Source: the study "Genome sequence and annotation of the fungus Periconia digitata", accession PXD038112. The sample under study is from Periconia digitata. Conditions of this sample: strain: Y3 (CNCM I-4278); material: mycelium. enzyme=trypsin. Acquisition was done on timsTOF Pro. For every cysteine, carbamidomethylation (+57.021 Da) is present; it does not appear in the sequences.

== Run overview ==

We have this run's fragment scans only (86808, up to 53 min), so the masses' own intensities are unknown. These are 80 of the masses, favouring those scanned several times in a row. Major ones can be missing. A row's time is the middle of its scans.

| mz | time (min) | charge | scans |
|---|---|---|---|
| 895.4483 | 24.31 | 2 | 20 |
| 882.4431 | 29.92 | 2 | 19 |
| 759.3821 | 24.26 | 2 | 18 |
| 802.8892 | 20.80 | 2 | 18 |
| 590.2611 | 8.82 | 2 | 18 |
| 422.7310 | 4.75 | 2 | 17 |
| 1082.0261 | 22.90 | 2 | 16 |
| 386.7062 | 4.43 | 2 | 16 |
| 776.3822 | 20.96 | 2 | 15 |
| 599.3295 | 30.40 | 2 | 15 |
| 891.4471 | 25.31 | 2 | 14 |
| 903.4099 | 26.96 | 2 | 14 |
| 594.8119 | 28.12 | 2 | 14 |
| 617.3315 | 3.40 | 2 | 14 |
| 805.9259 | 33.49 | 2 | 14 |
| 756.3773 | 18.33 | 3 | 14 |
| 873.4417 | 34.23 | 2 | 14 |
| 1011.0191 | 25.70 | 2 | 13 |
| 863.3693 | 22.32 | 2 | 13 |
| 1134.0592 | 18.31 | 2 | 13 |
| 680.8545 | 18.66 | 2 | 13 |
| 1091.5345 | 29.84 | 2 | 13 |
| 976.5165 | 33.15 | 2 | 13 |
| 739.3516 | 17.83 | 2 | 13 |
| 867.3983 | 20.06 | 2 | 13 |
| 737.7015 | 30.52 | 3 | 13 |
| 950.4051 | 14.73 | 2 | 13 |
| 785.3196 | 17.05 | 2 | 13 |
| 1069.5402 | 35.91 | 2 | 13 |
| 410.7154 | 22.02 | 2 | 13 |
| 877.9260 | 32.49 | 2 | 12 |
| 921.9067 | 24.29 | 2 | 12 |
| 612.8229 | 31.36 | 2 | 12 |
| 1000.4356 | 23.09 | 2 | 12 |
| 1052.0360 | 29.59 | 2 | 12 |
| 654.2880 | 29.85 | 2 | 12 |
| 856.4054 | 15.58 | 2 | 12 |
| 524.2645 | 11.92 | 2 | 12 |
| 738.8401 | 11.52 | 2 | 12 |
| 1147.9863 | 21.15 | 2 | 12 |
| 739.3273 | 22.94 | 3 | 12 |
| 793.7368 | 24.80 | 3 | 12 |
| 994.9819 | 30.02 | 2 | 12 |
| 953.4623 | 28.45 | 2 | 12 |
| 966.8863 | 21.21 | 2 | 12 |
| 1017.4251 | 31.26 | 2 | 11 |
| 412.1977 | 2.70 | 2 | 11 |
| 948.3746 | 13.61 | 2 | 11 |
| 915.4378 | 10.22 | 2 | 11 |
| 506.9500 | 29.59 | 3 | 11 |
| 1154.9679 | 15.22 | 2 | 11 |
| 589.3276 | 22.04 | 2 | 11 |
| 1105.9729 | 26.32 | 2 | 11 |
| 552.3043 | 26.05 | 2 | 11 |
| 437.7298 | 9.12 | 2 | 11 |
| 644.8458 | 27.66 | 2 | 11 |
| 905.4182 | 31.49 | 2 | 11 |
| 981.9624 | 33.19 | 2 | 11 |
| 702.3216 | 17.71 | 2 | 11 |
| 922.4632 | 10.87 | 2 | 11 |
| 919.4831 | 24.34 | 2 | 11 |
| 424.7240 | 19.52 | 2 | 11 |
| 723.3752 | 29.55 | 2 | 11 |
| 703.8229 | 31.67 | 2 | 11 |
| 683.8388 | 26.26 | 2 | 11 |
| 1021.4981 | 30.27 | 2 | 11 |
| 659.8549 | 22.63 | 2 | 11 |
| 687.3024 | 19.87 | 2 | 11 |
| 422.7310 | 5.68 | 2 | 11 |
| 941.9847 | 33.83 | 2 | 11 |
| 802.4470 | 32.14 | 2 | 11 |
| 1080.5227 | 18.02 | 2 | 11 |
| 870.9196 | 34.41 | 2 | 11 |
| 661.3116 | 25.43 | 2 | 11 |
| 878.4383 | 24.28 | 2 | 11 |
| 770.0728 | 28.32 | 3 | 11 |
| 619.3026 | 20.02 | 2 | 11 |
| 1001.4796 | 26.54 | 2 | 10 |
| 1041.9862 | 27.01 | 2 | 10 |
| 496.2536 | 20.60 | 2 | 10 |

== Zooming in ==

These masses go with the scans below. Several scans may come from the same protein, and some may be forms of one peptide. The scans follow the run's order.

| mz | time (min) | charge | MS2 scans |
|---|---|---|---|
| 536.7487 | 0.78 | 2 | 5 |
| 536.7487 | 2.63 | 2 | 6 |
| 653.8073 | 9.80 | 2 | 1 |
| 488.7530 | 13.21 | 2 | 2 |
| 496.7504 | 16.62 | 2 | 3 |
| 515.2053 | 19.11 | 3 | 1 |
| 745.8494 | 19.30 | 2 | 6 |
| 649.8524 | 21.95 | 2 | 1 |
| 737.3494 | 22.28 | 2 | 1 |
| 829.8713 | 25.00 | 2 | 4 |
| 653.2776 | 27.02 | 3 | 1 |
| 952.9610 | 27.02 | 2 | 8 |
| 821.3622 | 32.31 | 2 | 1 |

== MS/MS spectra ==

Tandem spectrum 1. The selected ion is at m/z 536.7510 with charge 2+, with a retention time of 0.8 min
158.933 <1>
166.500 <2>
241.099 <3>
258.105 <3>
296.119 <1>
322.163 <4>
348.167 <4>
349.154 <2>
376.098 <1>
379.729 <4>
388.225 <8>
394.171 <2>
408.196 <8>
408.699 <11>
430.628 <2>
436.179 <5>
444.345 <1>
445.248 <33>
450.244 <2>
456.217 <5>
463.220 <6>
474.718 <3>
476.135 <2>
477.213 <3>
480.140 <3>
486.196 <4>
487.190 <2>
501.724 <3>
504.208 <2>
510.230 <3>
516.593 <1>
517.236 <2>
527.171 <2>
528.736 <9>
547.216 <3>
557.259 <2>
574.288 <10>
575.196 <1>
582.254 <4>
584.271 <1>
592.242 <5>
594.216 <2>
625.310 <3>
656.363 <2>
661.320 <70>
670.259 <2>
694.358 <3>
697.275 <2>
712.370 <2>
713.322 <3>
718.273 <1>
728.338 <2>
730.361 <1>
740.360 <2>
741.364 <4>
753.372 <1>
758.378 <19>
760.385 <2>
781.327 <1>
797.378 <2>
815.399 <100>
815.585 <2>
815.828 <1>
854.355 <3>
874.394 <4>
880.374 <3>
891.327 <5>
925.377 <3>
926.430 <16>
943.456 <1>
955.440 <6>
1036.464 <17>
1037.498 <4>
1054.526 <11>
Interpreted peaks: 388.23 is y3 +NVR | 445.25 is y4 +G | 574.29 is y5 +E | 661.32 is y6 +S | 758.38 is y7 +P | 815.40 is y8 +G | 408.20 is y8++ | 943.46 is y9 +Q | 258.11 is b2 +EQ | 557.26 is y5-NH3 | 322.16 is y6-H2O++ | 740.36 is y7-H2O | 741.36 is y7-NH3 | 797.38 is y8-H2O | 926.43 is y9-NH3 | 463.22 is y9-H2O++ | 394.17 is b4-H2O | 880.37 is b9-H2O
Putative IDs:
  EQGPSEGNVR - 0.99
From: NADH dehydrogenase [ubiquinone] iron-sulfur protein 4, mitochondrial (PDIGIT_LOCUS5568, A0A9W4UAA2)

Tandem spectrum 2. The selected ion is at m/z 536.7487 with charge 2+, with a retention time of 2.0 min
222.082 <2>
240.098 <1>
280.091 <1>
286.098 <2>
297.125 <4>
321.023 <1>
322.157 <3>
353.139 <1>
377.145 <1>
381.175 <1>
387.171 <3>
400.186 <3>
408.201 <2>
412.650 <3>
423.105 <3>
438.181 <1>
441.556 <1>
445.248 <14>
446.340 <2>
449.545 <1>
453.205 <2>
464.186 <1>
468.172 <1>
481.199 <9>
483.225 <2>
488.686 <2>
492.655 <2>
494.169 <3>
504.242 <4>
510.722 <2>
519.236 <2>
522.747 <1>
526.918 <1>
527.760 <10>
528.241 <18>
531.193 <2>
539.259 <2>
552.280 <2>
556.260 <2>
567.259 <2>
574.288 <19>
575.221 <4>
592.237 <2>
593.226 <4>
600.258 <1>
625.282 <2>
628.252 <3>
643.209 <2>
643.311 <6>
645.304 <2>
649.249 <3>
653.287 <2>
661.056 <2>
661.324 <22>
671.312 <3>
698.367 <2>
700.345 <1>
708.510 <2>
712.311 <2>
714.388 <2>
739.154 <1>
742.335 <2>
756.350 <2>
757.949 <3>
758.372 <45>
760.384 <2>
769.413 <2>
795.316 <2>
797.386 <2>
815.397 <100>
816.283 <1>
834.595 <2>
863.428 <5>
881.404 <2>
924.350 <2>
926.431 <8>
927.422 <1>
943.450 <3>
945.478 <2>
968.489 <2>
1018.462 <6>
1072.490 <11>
The same precursor as scan 1. Recurring here: that scan's y4, y5, y6, y7, y8, y8++ and y9.
Interpreted peaks: 445.25 is y4 | 574.29 is y5 +E | 661.32 is y6 +S | 758.37 is y7 +P | 815.40 is y8 +G | 408.20 is y8++ | 943.45 is y9 +Q | 628.25 is b6 | 643.31 is y6-H2O | 322.16 is y6-H2O++ | 797.39 is y8-H2O | 926.43 is y9-NH3 | 240.10 is b2-H2O | 481.20 is b5-H2O | 600.26 is a6 | 528.24 is precursor-NH3++ | 1072.49 is precursor
Putative IDs:
  EQGPSEGNVR - 0.99
From: NADH dehydrogenase [ubiquinone] iron-sulfur protein 4, mitochondrial (PDIGIT_LOCUS5568, A0A9W4UAA2)

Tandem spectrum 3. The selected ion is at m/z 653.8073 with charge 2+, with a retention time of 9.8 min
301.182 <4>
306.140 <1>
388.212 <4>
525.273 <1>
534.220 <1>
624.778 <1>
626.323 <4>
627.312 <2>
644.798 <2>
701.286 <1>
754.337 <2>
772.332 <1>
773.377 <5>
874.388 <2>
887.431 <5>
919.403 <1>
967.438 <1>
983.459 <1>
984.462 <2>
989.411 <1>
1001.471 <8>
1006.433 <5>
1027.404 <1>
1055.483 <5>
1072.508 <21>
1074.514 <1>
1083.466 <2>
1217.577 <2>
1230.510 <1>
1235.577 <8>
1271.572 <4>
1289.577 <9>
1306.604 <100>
Interpreted peaks: 301.18 is y3 +PGK | 388.21 is y4 +S | 525.27 is y5 +H | 626.32 is y6 +T | 773.38 is y7 +F | 887.43 is y8 +N | 1001.47 is y9 +N | 1072.51 is y10 +A | 1235.58 is y11 +Y | 306.14 is b3 +AYA | 534.22 is b5 +NN | 919.40 is b8 +FTH | 1006.43 is b9 +S | 983.46 is y9-H2O | 984.46 is y9-NH3 | 1055.48 is y10-NH3 | 1217.58 is y11-H2O | 989.41 is b9-NH3 | 644.80 is precursor-H2O++ | 1306.60 is precursor
Putative IDs:
  AYANNFTHSPGK - 0.99
From: NADH dehydrogenase [ubiquinone] iron-sulfur protein 4, mitochondrial (PDIGIT_LOCUS5568, A0A9W4UAA2)

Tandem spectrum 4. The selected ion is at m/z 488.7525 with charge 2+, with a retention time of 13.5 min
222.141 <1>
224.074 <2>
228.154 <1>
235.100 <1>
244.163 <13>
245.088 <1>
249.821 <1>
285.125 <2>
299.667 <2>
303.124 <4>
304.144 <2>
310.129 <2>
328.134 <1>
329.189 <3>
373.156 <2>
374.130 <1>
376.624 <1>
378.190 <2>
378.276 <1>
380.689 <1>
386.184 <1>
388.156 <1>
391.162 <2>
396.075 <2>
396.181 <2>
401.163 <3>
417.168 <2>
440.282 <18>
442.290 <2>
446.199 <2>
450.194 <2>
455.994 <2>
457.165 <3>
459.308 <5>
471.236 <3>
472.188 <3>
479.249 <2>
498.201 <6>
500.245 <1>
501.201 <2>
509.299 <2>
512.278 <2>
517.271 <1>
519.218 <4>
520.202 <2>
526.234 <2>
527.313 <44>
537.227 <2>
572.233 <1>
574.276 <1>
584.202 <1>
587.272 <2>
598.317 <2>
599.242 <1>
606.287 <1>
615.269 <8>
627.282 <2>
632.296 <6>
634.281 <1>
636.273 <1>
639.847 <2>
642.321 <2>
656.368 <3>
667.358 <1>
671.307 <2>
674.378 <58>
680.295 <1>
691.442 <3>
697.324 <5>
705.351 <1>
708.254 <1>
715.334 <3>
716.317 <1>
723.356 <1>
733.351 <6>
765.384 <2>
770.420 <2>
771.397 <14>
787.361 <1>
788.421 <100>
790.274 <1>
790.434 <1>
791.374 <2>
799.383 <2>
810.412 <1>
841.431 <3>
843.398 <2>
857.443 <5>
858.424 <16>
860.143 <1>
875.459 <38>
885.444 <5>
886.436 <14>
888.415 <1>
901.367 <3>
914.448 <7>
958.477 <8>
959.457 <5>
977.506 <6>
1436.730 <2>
Interpreted peaks: 244.16 is y2 +PK | 440.28 is y4 +PV | 527.31 is y5 +S | 674.38 is y6 +F | 788.42 is y7 +N | 875.46 is y8 +S | 303.12 is b3 +TSN | 450.19 is b4 +F | 537.23 is b5 +S | 634.28 is b6 +P | 733.35 is b7 +V | 509.30 is y5-H2O | 656.37 is y6-H2O | 770.42 is y7-H2O | 771.40 is y7-NH3 | 857.44 is y8-H2O | 858.42 is y8-NH3 | 519.22 is b5-H2O | 520.20 is b5-NH3 | 715.33 is b7-H2O | 716.32 is b7-NH3 | 705.35 is a7 | 446.20 is int. NFSP
Putative IDs:
  TSNFSPVPK - 0.99
From: NADH dehydrogenase [ubiquinone] iron-sulfur protein 4, mitochondrial (PDIGIT_LOCUS5568, A0A9W4UAA2)

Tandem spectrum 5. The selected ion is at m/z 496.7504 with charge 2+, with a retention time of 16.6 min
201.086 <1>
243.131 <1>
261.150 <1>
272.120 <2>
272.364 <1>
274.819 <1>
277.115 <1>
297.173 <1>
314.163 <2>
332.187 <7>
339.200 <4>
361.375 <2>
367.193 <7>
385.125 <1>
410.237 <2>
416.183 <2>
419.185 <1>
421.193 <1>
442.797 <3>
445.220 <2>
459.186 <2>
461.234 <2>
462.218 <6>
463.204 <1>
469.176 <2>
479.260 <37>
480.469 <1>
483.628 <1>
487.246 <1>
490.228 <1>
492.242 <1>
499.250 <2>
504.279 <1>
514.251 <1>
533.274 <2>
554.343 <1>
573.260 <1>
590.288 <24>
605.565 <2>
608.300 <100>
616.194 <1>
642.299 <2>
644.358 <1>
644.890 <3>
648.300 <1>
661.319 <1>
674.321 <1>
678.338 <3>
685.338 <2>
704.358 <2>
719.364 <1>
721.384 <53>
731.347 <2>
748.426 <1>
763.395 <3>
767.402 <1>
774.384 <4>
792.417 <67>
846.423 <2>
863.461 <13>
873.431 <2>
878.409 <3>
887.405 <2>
Interpreted peaks: 261.15 is y2 +NK | 332.19 is y3 +A | 479.26 is y4 +F | 608.30 is y5 +E | 721.38 is y6 +I | 792.42 is y7 +A | 863.46 is y8 +A | 201.09 is b2 +EA | 272.12 is b3 +A | 514.25 is b5 +IE | 661.32 is b6 +F | 590.29 is y5-H2O | 704.36 is y6-NH3 | 846.42 is y8-NH3 | 367.19 is b4-H2O | 243.13 is int. IE | 277.12 is int. EF | 461.23 is int. AIEF
Putative IDs:
  EAAIEFANK - 0.99
From: NADH dehydrogenase [ubiquinone] iron-sulfur protein 4, mitochondrial (PDIGIT_LOCUS5568, A0A9W4UAA2)

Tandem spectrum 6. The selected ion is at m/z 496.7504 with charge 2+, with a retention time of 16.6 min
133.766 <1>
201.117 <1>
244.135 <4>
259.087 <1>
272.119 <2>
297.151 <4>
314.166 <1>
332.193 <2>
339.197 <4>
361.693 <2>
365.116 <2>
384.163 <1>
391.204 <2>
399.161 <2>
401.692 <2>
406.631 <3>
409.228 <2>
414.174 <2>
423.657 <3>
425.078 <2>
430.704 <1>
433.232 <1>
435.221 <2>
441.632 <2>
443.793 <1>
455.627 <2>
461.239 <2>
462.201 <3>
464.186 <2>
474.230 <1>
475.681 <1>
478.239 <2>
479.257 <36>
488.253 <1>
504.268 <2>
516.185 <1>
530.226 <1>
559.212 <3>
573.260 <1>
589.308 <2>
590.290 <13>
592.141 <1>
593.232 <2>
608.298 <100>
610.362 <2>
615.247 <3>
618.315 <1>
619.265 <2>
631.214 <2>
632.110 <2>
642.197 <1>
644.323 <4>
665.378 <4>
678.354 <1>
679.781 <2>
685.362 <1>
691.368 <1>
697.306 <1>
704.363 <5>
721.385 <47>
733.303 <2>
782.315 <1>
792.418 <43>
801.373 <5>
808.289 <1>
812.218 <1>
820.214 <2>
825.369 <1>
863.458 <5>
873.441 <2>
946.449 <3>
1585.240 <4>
The same precursor as scan 5 and at about the same time. Recurring here: that scan's b3, y3, y4, y5, y6, y7 and y8.
Interpreted peaks: 332.19 is y3 +ANK | 479.26 is y4 +F | 608.30 is y5 +E | 721.39 is y6 +I | 792.42 is y7 +A | 863.46 is y8 +A | 272.12 is b3 +EAA | 590.29 is y5-H2O | 704.36 is y6-NH3 | 314.17 is int. AIE | 461.24 is int. AIEF
Putative IDs:
  EAAIEFANK - 0.99
From: NADH dehydrogenase [ubiquinone] iron-sulfur protein 4, mitochondrial (PDIGIT_LOCUS5568, A0A9W4UAA2)

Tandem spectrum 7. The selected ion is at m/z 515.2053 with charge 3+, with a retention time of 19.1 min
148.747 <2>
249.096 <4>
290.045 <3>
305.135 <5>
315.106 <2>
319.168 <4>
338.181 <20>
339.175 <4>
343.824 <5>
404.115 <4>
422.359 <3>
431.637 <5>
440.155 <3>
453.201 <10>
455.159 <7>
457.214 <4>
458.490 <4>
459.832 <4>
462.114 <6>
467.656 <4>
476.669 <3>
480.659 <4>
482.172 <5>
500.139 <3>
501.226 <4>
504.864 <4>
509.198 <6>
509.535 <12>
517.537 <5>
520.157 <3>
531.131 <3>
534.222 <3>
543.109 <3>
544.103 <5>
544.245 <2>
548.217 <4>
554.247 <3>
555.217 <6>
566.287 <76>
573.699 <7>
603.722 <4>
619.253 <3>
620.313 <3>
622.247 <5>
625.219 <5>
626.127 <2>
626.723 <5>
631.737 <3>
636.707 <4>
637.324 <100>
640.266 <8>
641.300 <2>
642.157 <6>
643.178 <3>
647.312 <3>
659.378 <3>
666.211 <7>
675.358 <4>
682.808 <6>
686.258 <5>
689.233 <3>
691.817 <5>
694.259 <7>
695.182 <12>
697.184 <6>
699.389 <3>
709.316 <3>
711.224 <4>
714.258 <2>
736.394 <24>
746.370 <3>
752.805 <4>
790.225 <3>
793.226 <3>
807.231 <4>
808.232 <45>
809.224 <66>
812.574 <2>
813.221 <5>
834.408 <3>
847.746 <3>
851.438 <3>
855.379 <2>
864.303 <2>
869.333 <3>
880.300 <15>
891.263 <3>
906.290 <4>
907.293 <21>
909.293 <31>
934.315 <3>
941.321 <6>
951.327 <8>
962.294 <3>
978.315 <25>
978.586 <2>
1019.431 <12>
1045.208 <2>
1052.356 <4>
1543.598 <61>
Interpreted peaks: 338.18 is y2 +YR | 453.20 is y3 +D | 566.29 is y4 +I | 637.32 is y5 +A | 319.17 is y5++ | 736.39 is y6 +V | 808.23 is b6 | 907.29 is b7 +V | 978.32 is b8 +A | 603.72 is b10++ +ID | 620.31 is y5-NH3 | 249.10 is b2-NH3 | 790.23 is b6-H2O | 480.66 is b8-H2O++ | 509.20 is precursor-H2O+++ | 509.54 is precursor-NH3+++ | 1543.60 is precursor
Putative IDs:
  HQPDYNVAIDYR, carrying an iron(III) ion in place of three protons (+52.911 Da) at an undetermined site - 0.40
From: NADH dehydrogenase [ubiquinone] iron-sulfur protein 4, mitochondrial (PDIGIT_LOCUS5568, A0A9W4UAA2), if the peptide is right

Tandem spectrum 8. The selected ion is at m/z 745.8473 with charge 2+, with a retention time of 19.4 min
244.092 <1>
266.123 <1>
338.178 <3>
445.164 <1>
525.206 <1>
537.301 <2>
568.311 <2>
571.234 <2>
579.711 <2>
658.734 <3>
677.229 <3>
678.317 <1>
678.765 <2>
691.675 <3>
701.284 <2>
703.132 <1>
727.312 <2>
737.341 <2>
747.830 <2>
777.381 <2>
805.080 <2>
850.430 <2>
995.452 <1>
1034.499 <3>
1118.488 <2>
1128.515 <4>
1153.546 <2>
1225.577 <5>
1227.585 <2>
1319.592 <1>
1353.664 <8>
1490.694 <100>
Interpreted peaks: 338.18 is y2 +YR | 850.43 is y7 | 1128.52 is y9 +DY | 1225.58 is y10 +P | 1353.66 is y11 +Q | 266.12 is b2 +HQ | 1153.55 is b10 | 737.34 is precursor-NH3++ | 1490.69 is precursor
Putative IDs:
  HQPDYNVAIDYR - 0.90
From: NADH dehydrogenase [ubiquinone] iron-sulfur protein 4, mitochondrial (PDIGIT_LOCUS5568, A0A9W4UAA2)

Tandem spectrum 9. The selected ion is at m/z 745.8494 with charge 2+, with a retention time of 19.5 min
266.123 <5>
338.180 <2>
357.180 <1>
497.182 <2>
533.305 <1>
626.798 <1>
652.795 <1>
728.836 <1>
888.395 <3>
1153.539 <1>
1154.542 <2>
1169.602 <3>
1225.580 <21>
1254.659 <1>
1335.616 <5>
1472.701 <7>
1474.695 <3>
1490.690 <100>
The same precursor as scan 8 and at about the same time. Shared peaks include scan 8's b2, b10, y2 and y10.
Interpreted peaks: 338.18 is y2 +YR | 1225.58 is y10 | 266.12 is b2 +HQ | 1153.54 is b10 | 1335.62 is y11-H2O | 1154.54 is b10 13C
Putative IDs:
  HQPDYNVAIDYR - 0.60
From: NADH dehydrogenase [ubiquinone] iron-sulfur protein 4, mitochondrial (PDIGIT_LOCUS5568, A0A9W4UAA2), if the peptide is right

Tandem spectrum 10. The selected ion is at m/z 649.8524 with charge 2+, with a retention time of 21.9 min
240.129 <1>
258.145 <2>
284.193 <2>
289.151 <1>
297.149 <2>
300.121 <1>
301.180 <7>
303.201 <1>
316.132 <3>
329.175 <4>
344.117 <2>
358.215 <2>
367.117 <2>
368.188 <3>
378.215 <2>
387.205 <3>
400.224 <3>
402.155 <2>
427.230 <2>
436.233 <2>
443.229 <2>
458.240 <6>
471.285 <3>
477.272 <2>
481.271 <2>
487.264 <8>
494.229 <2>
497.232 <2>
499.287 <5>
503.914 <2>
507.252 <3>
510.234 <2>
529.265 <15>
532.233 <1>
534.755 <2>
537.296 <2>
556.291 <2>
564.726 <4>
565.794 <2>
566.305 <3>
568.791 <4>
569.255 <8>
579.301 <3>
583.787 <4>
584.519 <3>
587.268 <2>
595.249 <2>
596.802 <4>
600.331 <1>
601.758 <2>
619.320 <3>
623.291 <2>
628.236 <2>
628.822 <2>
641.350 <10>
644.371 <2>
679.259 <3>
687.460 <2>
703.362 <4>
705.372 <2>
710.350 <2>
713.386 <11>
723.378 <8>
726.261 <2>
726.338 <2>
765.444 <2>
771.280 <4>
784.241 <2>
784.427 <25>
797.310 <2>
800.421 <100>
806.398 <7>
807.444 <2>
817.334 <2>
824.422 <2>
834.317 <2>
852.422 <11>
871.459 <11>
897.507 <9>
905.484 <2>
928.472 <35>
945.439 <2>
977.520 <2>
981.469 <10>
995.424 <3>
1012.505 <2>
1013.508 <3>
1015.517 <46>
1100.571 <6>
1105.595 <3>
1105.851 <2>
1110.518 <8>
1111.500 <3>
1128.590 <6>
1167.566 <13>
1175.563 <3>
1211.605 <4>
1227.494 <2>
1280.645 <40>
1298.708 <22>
Interpreted peaks: 703.36 is y6 | 800.42 is y7 +P | 871.46 is y8 +A | 436.23 is y8++ | 928.47 is y9 +G | 1015.52 is y10 +S | 1128.59 is y11 +L | 284.19 is b3 +AVL | 499.29 is b6 +SGA | 427.23 is y8-H2O++ | 556.29 is y11-NH3++ | 481.27 is b6-H2O | 641.35 is precursor-NH3++ | 258.15 is int. LSG
Putative IDs:
  AVLSGAPTDLQAR - 0.99
From: NADH dehydrogenase [ubiquinone] iron-sulfur protein 4, mitochondrial (PDIGIT_LOCUS5568, A0A9W4UAA2)

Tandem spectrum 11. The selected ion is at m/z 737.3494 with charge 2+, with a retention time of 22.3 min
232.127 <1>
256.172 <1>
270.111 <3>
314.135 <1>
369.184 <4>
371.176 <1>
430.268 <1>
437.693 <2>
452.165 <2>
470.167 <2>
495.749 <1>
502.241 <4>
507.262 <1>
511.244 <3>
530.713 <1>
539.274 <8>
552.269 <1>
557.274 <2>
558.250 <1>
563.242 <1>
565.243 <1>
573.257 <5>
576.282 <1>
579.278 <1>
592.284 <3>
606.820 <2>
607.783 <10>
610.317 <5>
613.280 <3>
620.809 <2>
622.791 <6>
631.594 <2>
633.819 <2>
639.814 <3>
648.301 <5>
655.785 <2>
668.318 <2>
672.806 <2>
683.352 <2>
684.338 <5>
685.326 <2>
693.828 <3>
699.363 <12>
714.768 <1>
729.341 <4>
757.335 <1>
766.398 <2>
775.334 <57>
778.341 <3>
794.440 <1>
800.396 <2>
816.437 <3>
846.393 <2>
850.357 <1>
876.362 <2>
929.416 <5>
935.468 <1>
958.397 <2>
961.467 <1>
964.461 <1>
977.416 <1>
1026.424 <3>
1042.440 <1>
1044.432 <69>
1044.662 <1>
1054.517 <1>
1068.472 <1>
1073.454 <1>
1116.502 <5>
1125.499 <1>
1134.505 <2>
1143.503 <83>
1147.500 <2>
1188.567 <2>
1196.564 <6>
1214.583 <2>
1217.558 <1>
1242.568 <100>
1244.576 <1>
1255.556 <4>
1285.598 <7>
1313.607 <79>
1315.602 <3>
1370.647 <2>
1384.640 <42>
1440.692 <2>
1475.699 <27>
Interpreted peaks: 232.13 is y3 +AAA | 430.27 is y5 +VV | 699.36 is y8 +PGD | 256.17 is b2 +RV | 502.24 is b4 +MD | 775.33 is b7 +GSE | 929.42 is b9 +PG | 1044.43 is b10 +D | 1143.50 is b11 +V | 1242.57 is b12 +V | 1313.61 is b13 +A | 1384.64 is b14 +A | 1026.42 is b10-H2O | 1125.50 is b11-H2O | 613.28 is b12-NH3++ | 648.30 is b13-H2O++ | 314.14 is int. SEP
Putative IDs:
  RVMDGSEPGDVVAAA - 0.99
From: NADH dehydrogenase [ubiquinone] iron-sulfur protein 4, mitochondrial (PDIGIT_LOCUS5568, A0A9W4UAA2)

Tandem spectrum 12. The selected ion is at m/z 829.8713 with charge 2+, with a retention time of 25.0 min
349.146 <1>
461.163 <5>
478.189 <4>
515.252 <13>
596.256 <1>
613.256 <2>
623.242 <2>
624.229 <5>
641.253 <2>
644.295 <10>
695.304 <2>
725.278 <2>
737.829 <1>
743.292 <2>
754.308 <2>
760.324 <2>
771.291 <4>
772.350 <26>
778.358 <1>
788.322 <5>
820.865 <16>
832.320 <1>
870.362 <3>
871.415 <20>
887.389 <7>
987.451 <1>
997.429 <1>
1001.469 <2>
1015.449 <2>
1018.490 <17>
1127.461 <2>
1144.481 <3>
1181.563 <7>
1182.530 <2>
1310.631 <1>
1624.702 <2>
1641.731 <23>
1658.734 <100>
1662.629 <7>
Interpreted peaks: 515.25 is y4 | 644.30 is y5 +E | 772.35 is y6 +Q | 871.42 is y7 +V | 1018.49 is y8 +F | 1181.56 is y9 +Y | 349.15 is b3 +QGY | 478.19 is b4 +E | 641.25 is b5 +Y | 788.32 is b6 +F | 887.39 is b7 +V | 1015.45 is b8 +Q | 1144.48 is b9 +E | 1001.47 is y8-NH3 | 461.16 is b4-NH3 | 623.24 is b5-H2O | 624.23 is b5-NH3 | 771.29 is b6-NH3 | 870.36 is b7-NH3 | 997.43 is b8-H2O | 1127.46 is b9-NH3 | 613.26 is a5 | 760.32 is a6 | 987.45 is a8 | 820.87 is precursor-H2O++ | 1658.73 is precursor
Putative IDs:
  QGYEYFVQEPNER - 0.99
From: NADH dehydrogenase [ubiquinone] iron-sulfur protein 4, mitochondrial (PDIGIT_LOCUS5568, A0A9W4UAA2)

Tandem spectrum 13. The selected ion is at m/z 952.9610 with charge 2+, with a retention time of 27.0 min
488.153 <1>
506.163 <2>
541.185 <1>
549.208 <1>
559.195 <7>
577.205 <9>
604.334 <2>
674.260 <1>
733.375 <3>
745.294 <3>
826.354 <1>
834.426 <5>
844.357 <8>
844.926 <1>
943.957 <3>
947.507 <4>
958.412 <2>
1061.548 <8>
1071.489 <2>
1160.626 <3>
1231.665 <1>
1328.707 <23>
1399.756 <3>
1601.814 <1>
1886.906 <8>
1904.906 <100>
Interpreted peaks: 604.33 is y5 | 733.38 is y6 +E | 834.43 is y7 +T | 947.51 is y8 +L | 1061.55 is y9 +N | 1160.63 is y10 +V | 1231.67 is y11 +A | 1328.71 is y12 +P | 1399.76 is y13 +A | 1601.81 is y15 +SD | 844.93 is y16++ +S | 506.16 is b5 | 577.21 is b6 +A | 674.26 is b7 +P | 745.29 is b8 +A | 844.36 is b9 +V | 958.41 is b10 +N | 1071.49 is b11 +L | 488.15 is b5-H2O | 559.20 is b6-H2O | 826.35 is b9-H2O | 549.21 is a6 | 943.96 is precursor-H2O++ | 1904.91 is precursor
Putative IDs:
  TDSSDAPAVNLTESTQIR - 0.99
From: NADH dehydrogenase [ubiquinone] iron-sulfur protein 4, mitochondrial (PDIGIT_LOCUS5568, A0A9W4UAA2)

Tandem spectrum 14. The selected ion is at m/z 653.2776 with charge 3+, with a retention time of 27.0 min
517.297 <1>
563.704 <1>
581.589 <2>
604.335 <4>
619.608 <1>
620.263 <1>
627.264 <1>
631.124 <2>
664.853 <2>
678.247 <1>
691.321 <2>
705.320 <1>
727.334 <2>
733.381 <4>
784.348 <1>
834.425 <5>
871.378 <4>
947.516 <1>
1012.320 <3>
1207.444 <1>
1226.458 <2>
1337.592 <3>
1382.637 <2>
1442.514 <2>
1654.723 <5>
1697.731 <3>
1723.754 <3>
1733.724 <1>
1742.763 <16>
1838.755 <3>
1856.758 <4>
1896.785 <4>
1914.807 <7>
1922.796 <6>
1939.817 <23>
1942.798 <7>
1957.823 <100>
Relative to scan 13, this peptide measures about 52.90 Da heavier. Shared peaks include that scan's y5, y6, y7 and y8. Shifted by that mass, divided by the ion's charge: scan 13's y15 to 1654.72, y16++ to 871.38.
Interpreted peaks: 604.34 is y5 | 733.38 is y6 +E | 834.43 is y7 +T | 947.52 is y8 +L | 664.85 is y12++ | 784.35 is y14++ +D(fe)A | 1654.72 is y15 +S | 871.38 is y16++ +S | 1856.76 is y17 +D | 1723.75 is y16-H2O | 1838.76 is y17-H2O | 1207.44 is b12-H2O | 1957.82 is precursor
Putative IDs:
  TDSSDAPAVNLTESTQIR + an iron(III) ion in place of three protons (+52.911 Da) (site open) - 0.90
From: NADH dehydrogenase [ubiquinone] iron-sulfur protein 4, mitochondrial (PDIGIT_LOCUS5568, A0A9W4UAA2)

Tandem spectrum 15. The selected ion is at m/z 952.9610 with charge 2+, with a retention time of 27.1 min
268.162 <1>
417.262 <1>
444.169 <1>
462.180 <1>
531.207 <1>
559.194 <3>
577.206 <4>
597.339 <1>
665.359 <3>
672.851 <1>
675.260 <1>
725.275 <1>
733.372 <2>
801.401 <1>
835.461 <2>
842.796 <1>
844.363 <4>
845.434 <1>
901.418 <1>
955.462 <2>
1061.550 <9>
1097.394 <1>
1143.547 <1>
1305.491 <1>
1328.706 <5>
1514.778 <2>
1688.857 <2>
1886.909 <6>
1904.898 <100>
Same precursor as scan 13 and at about the same time. Recurring here: that scan's b6, b9, y6, y9 and y12.
Interpreted peaks: 733.37 is y6 | 1061.55 is y9 +NLT | 1328.71 is y12 +PAV | 1514.78 is y14 +DA | 801.40 is y15++ +S | 1688.86 is y16 +S | 577.21 is b6 | 844.36 is b9 +PAV | 559.19 is b6-H2O | 1904.90 is precursor | 268.16 is int. PAV
Putative IDs:
  TDSSDAPAVNLTESTQIR - 0.85
  TDSSADPAVNLTESTQIR - 0.05
From: NADH dehydrogenase [ubiquinone] iron-sulfur protein 4, mitochondrial (PDIGIT_LOCUS5568, A0A9W4UAA2)

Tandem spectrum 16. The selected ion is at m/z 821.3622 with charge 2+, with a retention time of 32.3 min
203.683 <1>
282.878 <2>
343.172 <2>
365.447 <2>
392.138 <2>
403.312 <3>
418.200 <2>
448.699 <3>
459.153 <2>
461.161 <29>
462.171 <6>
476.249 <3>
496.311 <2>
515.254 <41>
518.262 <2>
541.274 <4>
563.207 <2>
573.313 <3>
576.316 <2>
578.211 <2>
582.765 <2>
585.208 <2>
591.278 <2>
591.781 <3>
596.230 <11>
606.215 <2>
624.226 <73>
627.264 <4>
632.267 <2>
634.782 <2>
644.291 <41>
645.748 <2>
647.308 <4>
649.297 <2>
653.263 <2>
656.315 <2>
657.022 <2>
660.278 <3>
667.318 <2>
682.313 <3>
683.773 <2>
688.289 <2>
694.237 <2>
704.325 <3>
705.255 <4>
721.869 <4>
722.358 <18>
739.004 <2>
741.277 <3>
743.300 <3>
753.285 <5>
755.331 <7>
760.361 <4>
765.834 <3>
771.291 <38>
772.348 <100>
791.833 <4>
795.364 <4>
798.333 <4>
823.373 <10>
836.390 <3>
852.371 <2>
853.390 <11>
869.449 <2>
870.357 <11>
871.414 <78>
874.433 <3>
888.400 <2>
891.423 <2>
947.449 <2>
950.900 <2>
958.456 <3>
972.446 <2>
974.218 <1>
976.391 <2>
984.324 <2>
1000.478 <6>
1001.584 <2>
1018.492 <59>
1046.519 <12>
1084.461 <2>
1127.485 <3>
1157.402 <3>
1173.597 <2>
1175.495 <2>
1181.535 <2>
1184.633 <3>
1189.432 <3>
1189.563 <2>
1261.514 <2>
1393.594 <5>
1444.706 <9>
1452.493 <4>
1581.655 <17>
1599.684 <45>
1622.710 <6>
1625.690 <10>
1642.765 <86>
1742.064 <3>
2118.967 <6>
Compared with scan 12, this peptide measures about 17.02 Da lighter. The peaks in common include scan 12's y4, y5, y6, y7 and y8. Moved by the same mass: scan 12's b4 to 461.16, b5 to 624.23, b6 to 771.29, b7 to 870.36.
Interpreted peaks: 418.20 is y3 +NER | 515.25 is y4 +P | 644.29 is y5 +E | 772.35 is y6 +Q | 871.41 is y7 +V | 1018.49 is y8 +F | 1181.54 is y9 +Y | 591.28 is y9++ | 765.83 is y12++ +GYE | 461.16 is b4 | 624.23 is b5 +Y | 771.29 is b6 +F | 870.36 is b7 +V | 627.26 is y5-NH3 | 755.33 is y6-NH3 | 853.39 is y7-H2O | 1000.48 is y8-H2O | 582.77 is y9-NH3++ | 606.22 is b5-H2O | 753.29 is b6-H2O | 596.23 is a5 | 743.30 is a6
Putative IDs:
  (pyro)-QGYEYFVQEPNER - 0.99
From: NADH dehydrogenase [ubiquinone] iron-sulfur protein 4, mitochondrial (PDIGIT_LOCUS5568, A0A9W4UAA2)

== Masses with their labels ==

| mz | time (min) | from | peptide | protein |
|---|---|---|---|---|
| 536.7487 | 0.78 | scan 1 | EQGPSEGNVR | NADH dehydrogenase [ubiquinone] iron-sulfur protein 4, mitochondrial (A0A9W4UAA2) |
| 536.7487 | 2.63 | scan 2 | EQGPSEGNVR | NADH dehydrogenase [ubiquinone] iron-sulfur protein 4, mitochondrial (A0A9W4UAA2) |
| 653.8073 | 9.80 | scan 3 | AYANNFTHSPGK | NADH dehydrogenase [ubiquinone] iron-sulfur protein 4, mitochondrial (A0A9W4UAA2) |
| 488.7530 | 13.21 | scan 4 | TSNFSPVPK | NADH dehydrogenase [ubiquinone] iron-sulfur protein 4, mitochondrial (A0A9W4UAA2) |
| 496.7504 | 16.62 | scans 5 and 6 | EAAIEFANK | NADH dehydrogenase [ubiquinone] iron-sulfur protein 4, mitochondrial (A0A9W4UAA2) |
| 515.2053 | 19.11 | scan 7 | HQPDYNVAIDYR plus an iron(III) ion in place of three protons (+52.911 Da), site not determined (only a guess) | NADH dehydrogenase [ubiquinone] iron-sulfur protein 4, mitochondrial (A0A9W4UAA2), if the peptide is right |
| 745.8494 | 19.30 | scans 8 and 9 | HQPDYNVAIDYR | NADH dehydrogenase [ubiquinone] iron-sulfur protein 4, mitochondrial (A0A9W4UAA2) |
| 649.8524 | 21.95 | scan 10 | AVLSGAPTDLQAR | NADH dehydrogenase [ubiquinone] iron-sulfur protein 4, mitochondrial (A0A9W4UAA2) |
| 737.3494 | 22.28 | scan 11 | RVMDGSEPGDVVAAA | NADH dehydrogenase [ubiquinone] iron-sulfur protein 4, mitochondrial (A0A9W4UAA2) |
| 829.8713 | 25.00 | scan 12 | QGYEYFVQEPNER | NADH dehydrogenase [ubiquinone] iron-sulfur protein 4, mitochondrial (A0A9W4UAA2) |
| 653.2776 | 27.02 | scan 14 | TDSSDAPAVNLTESTQIR and an iron(III) ion in place of three protons (+52.911 Da), position not fixed by the fragments | NADH dehydrogenase [ubiquinone] iron-sulfur protein 4, mitochondrial (A0A9W4UAA2) |
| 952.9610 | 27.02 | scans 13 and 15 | TDSSDAPAVNLTESTQIR | NADH dehydrogenase [ubiquinone] iron-sulfur protein 4, mitochondrial (A0A9W4UAA2) |
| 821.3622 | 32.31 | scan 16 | (pyro)-QGYEYFVQEPNER | NADH dehydrogenase [ubiquinone] iron-sulfur protein 4, mitochondrial (A0A9W4UAA2) |

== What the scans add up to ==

- Scans 1, 2, 3, 4, 5, 6, 8, 10, 11, 12, 13, 14, 15 and 16: 9 peptides of NADH dehydrogenase [ubiquinone] iron-sulfur protein 4, mitochondrial (PDIGIT_LOCUS5568, A0A9W4UAA2). These scans cover residues 45-120, 180-201 and 207-218 of its 225 residues. Scans 7 and 9 may belong here too.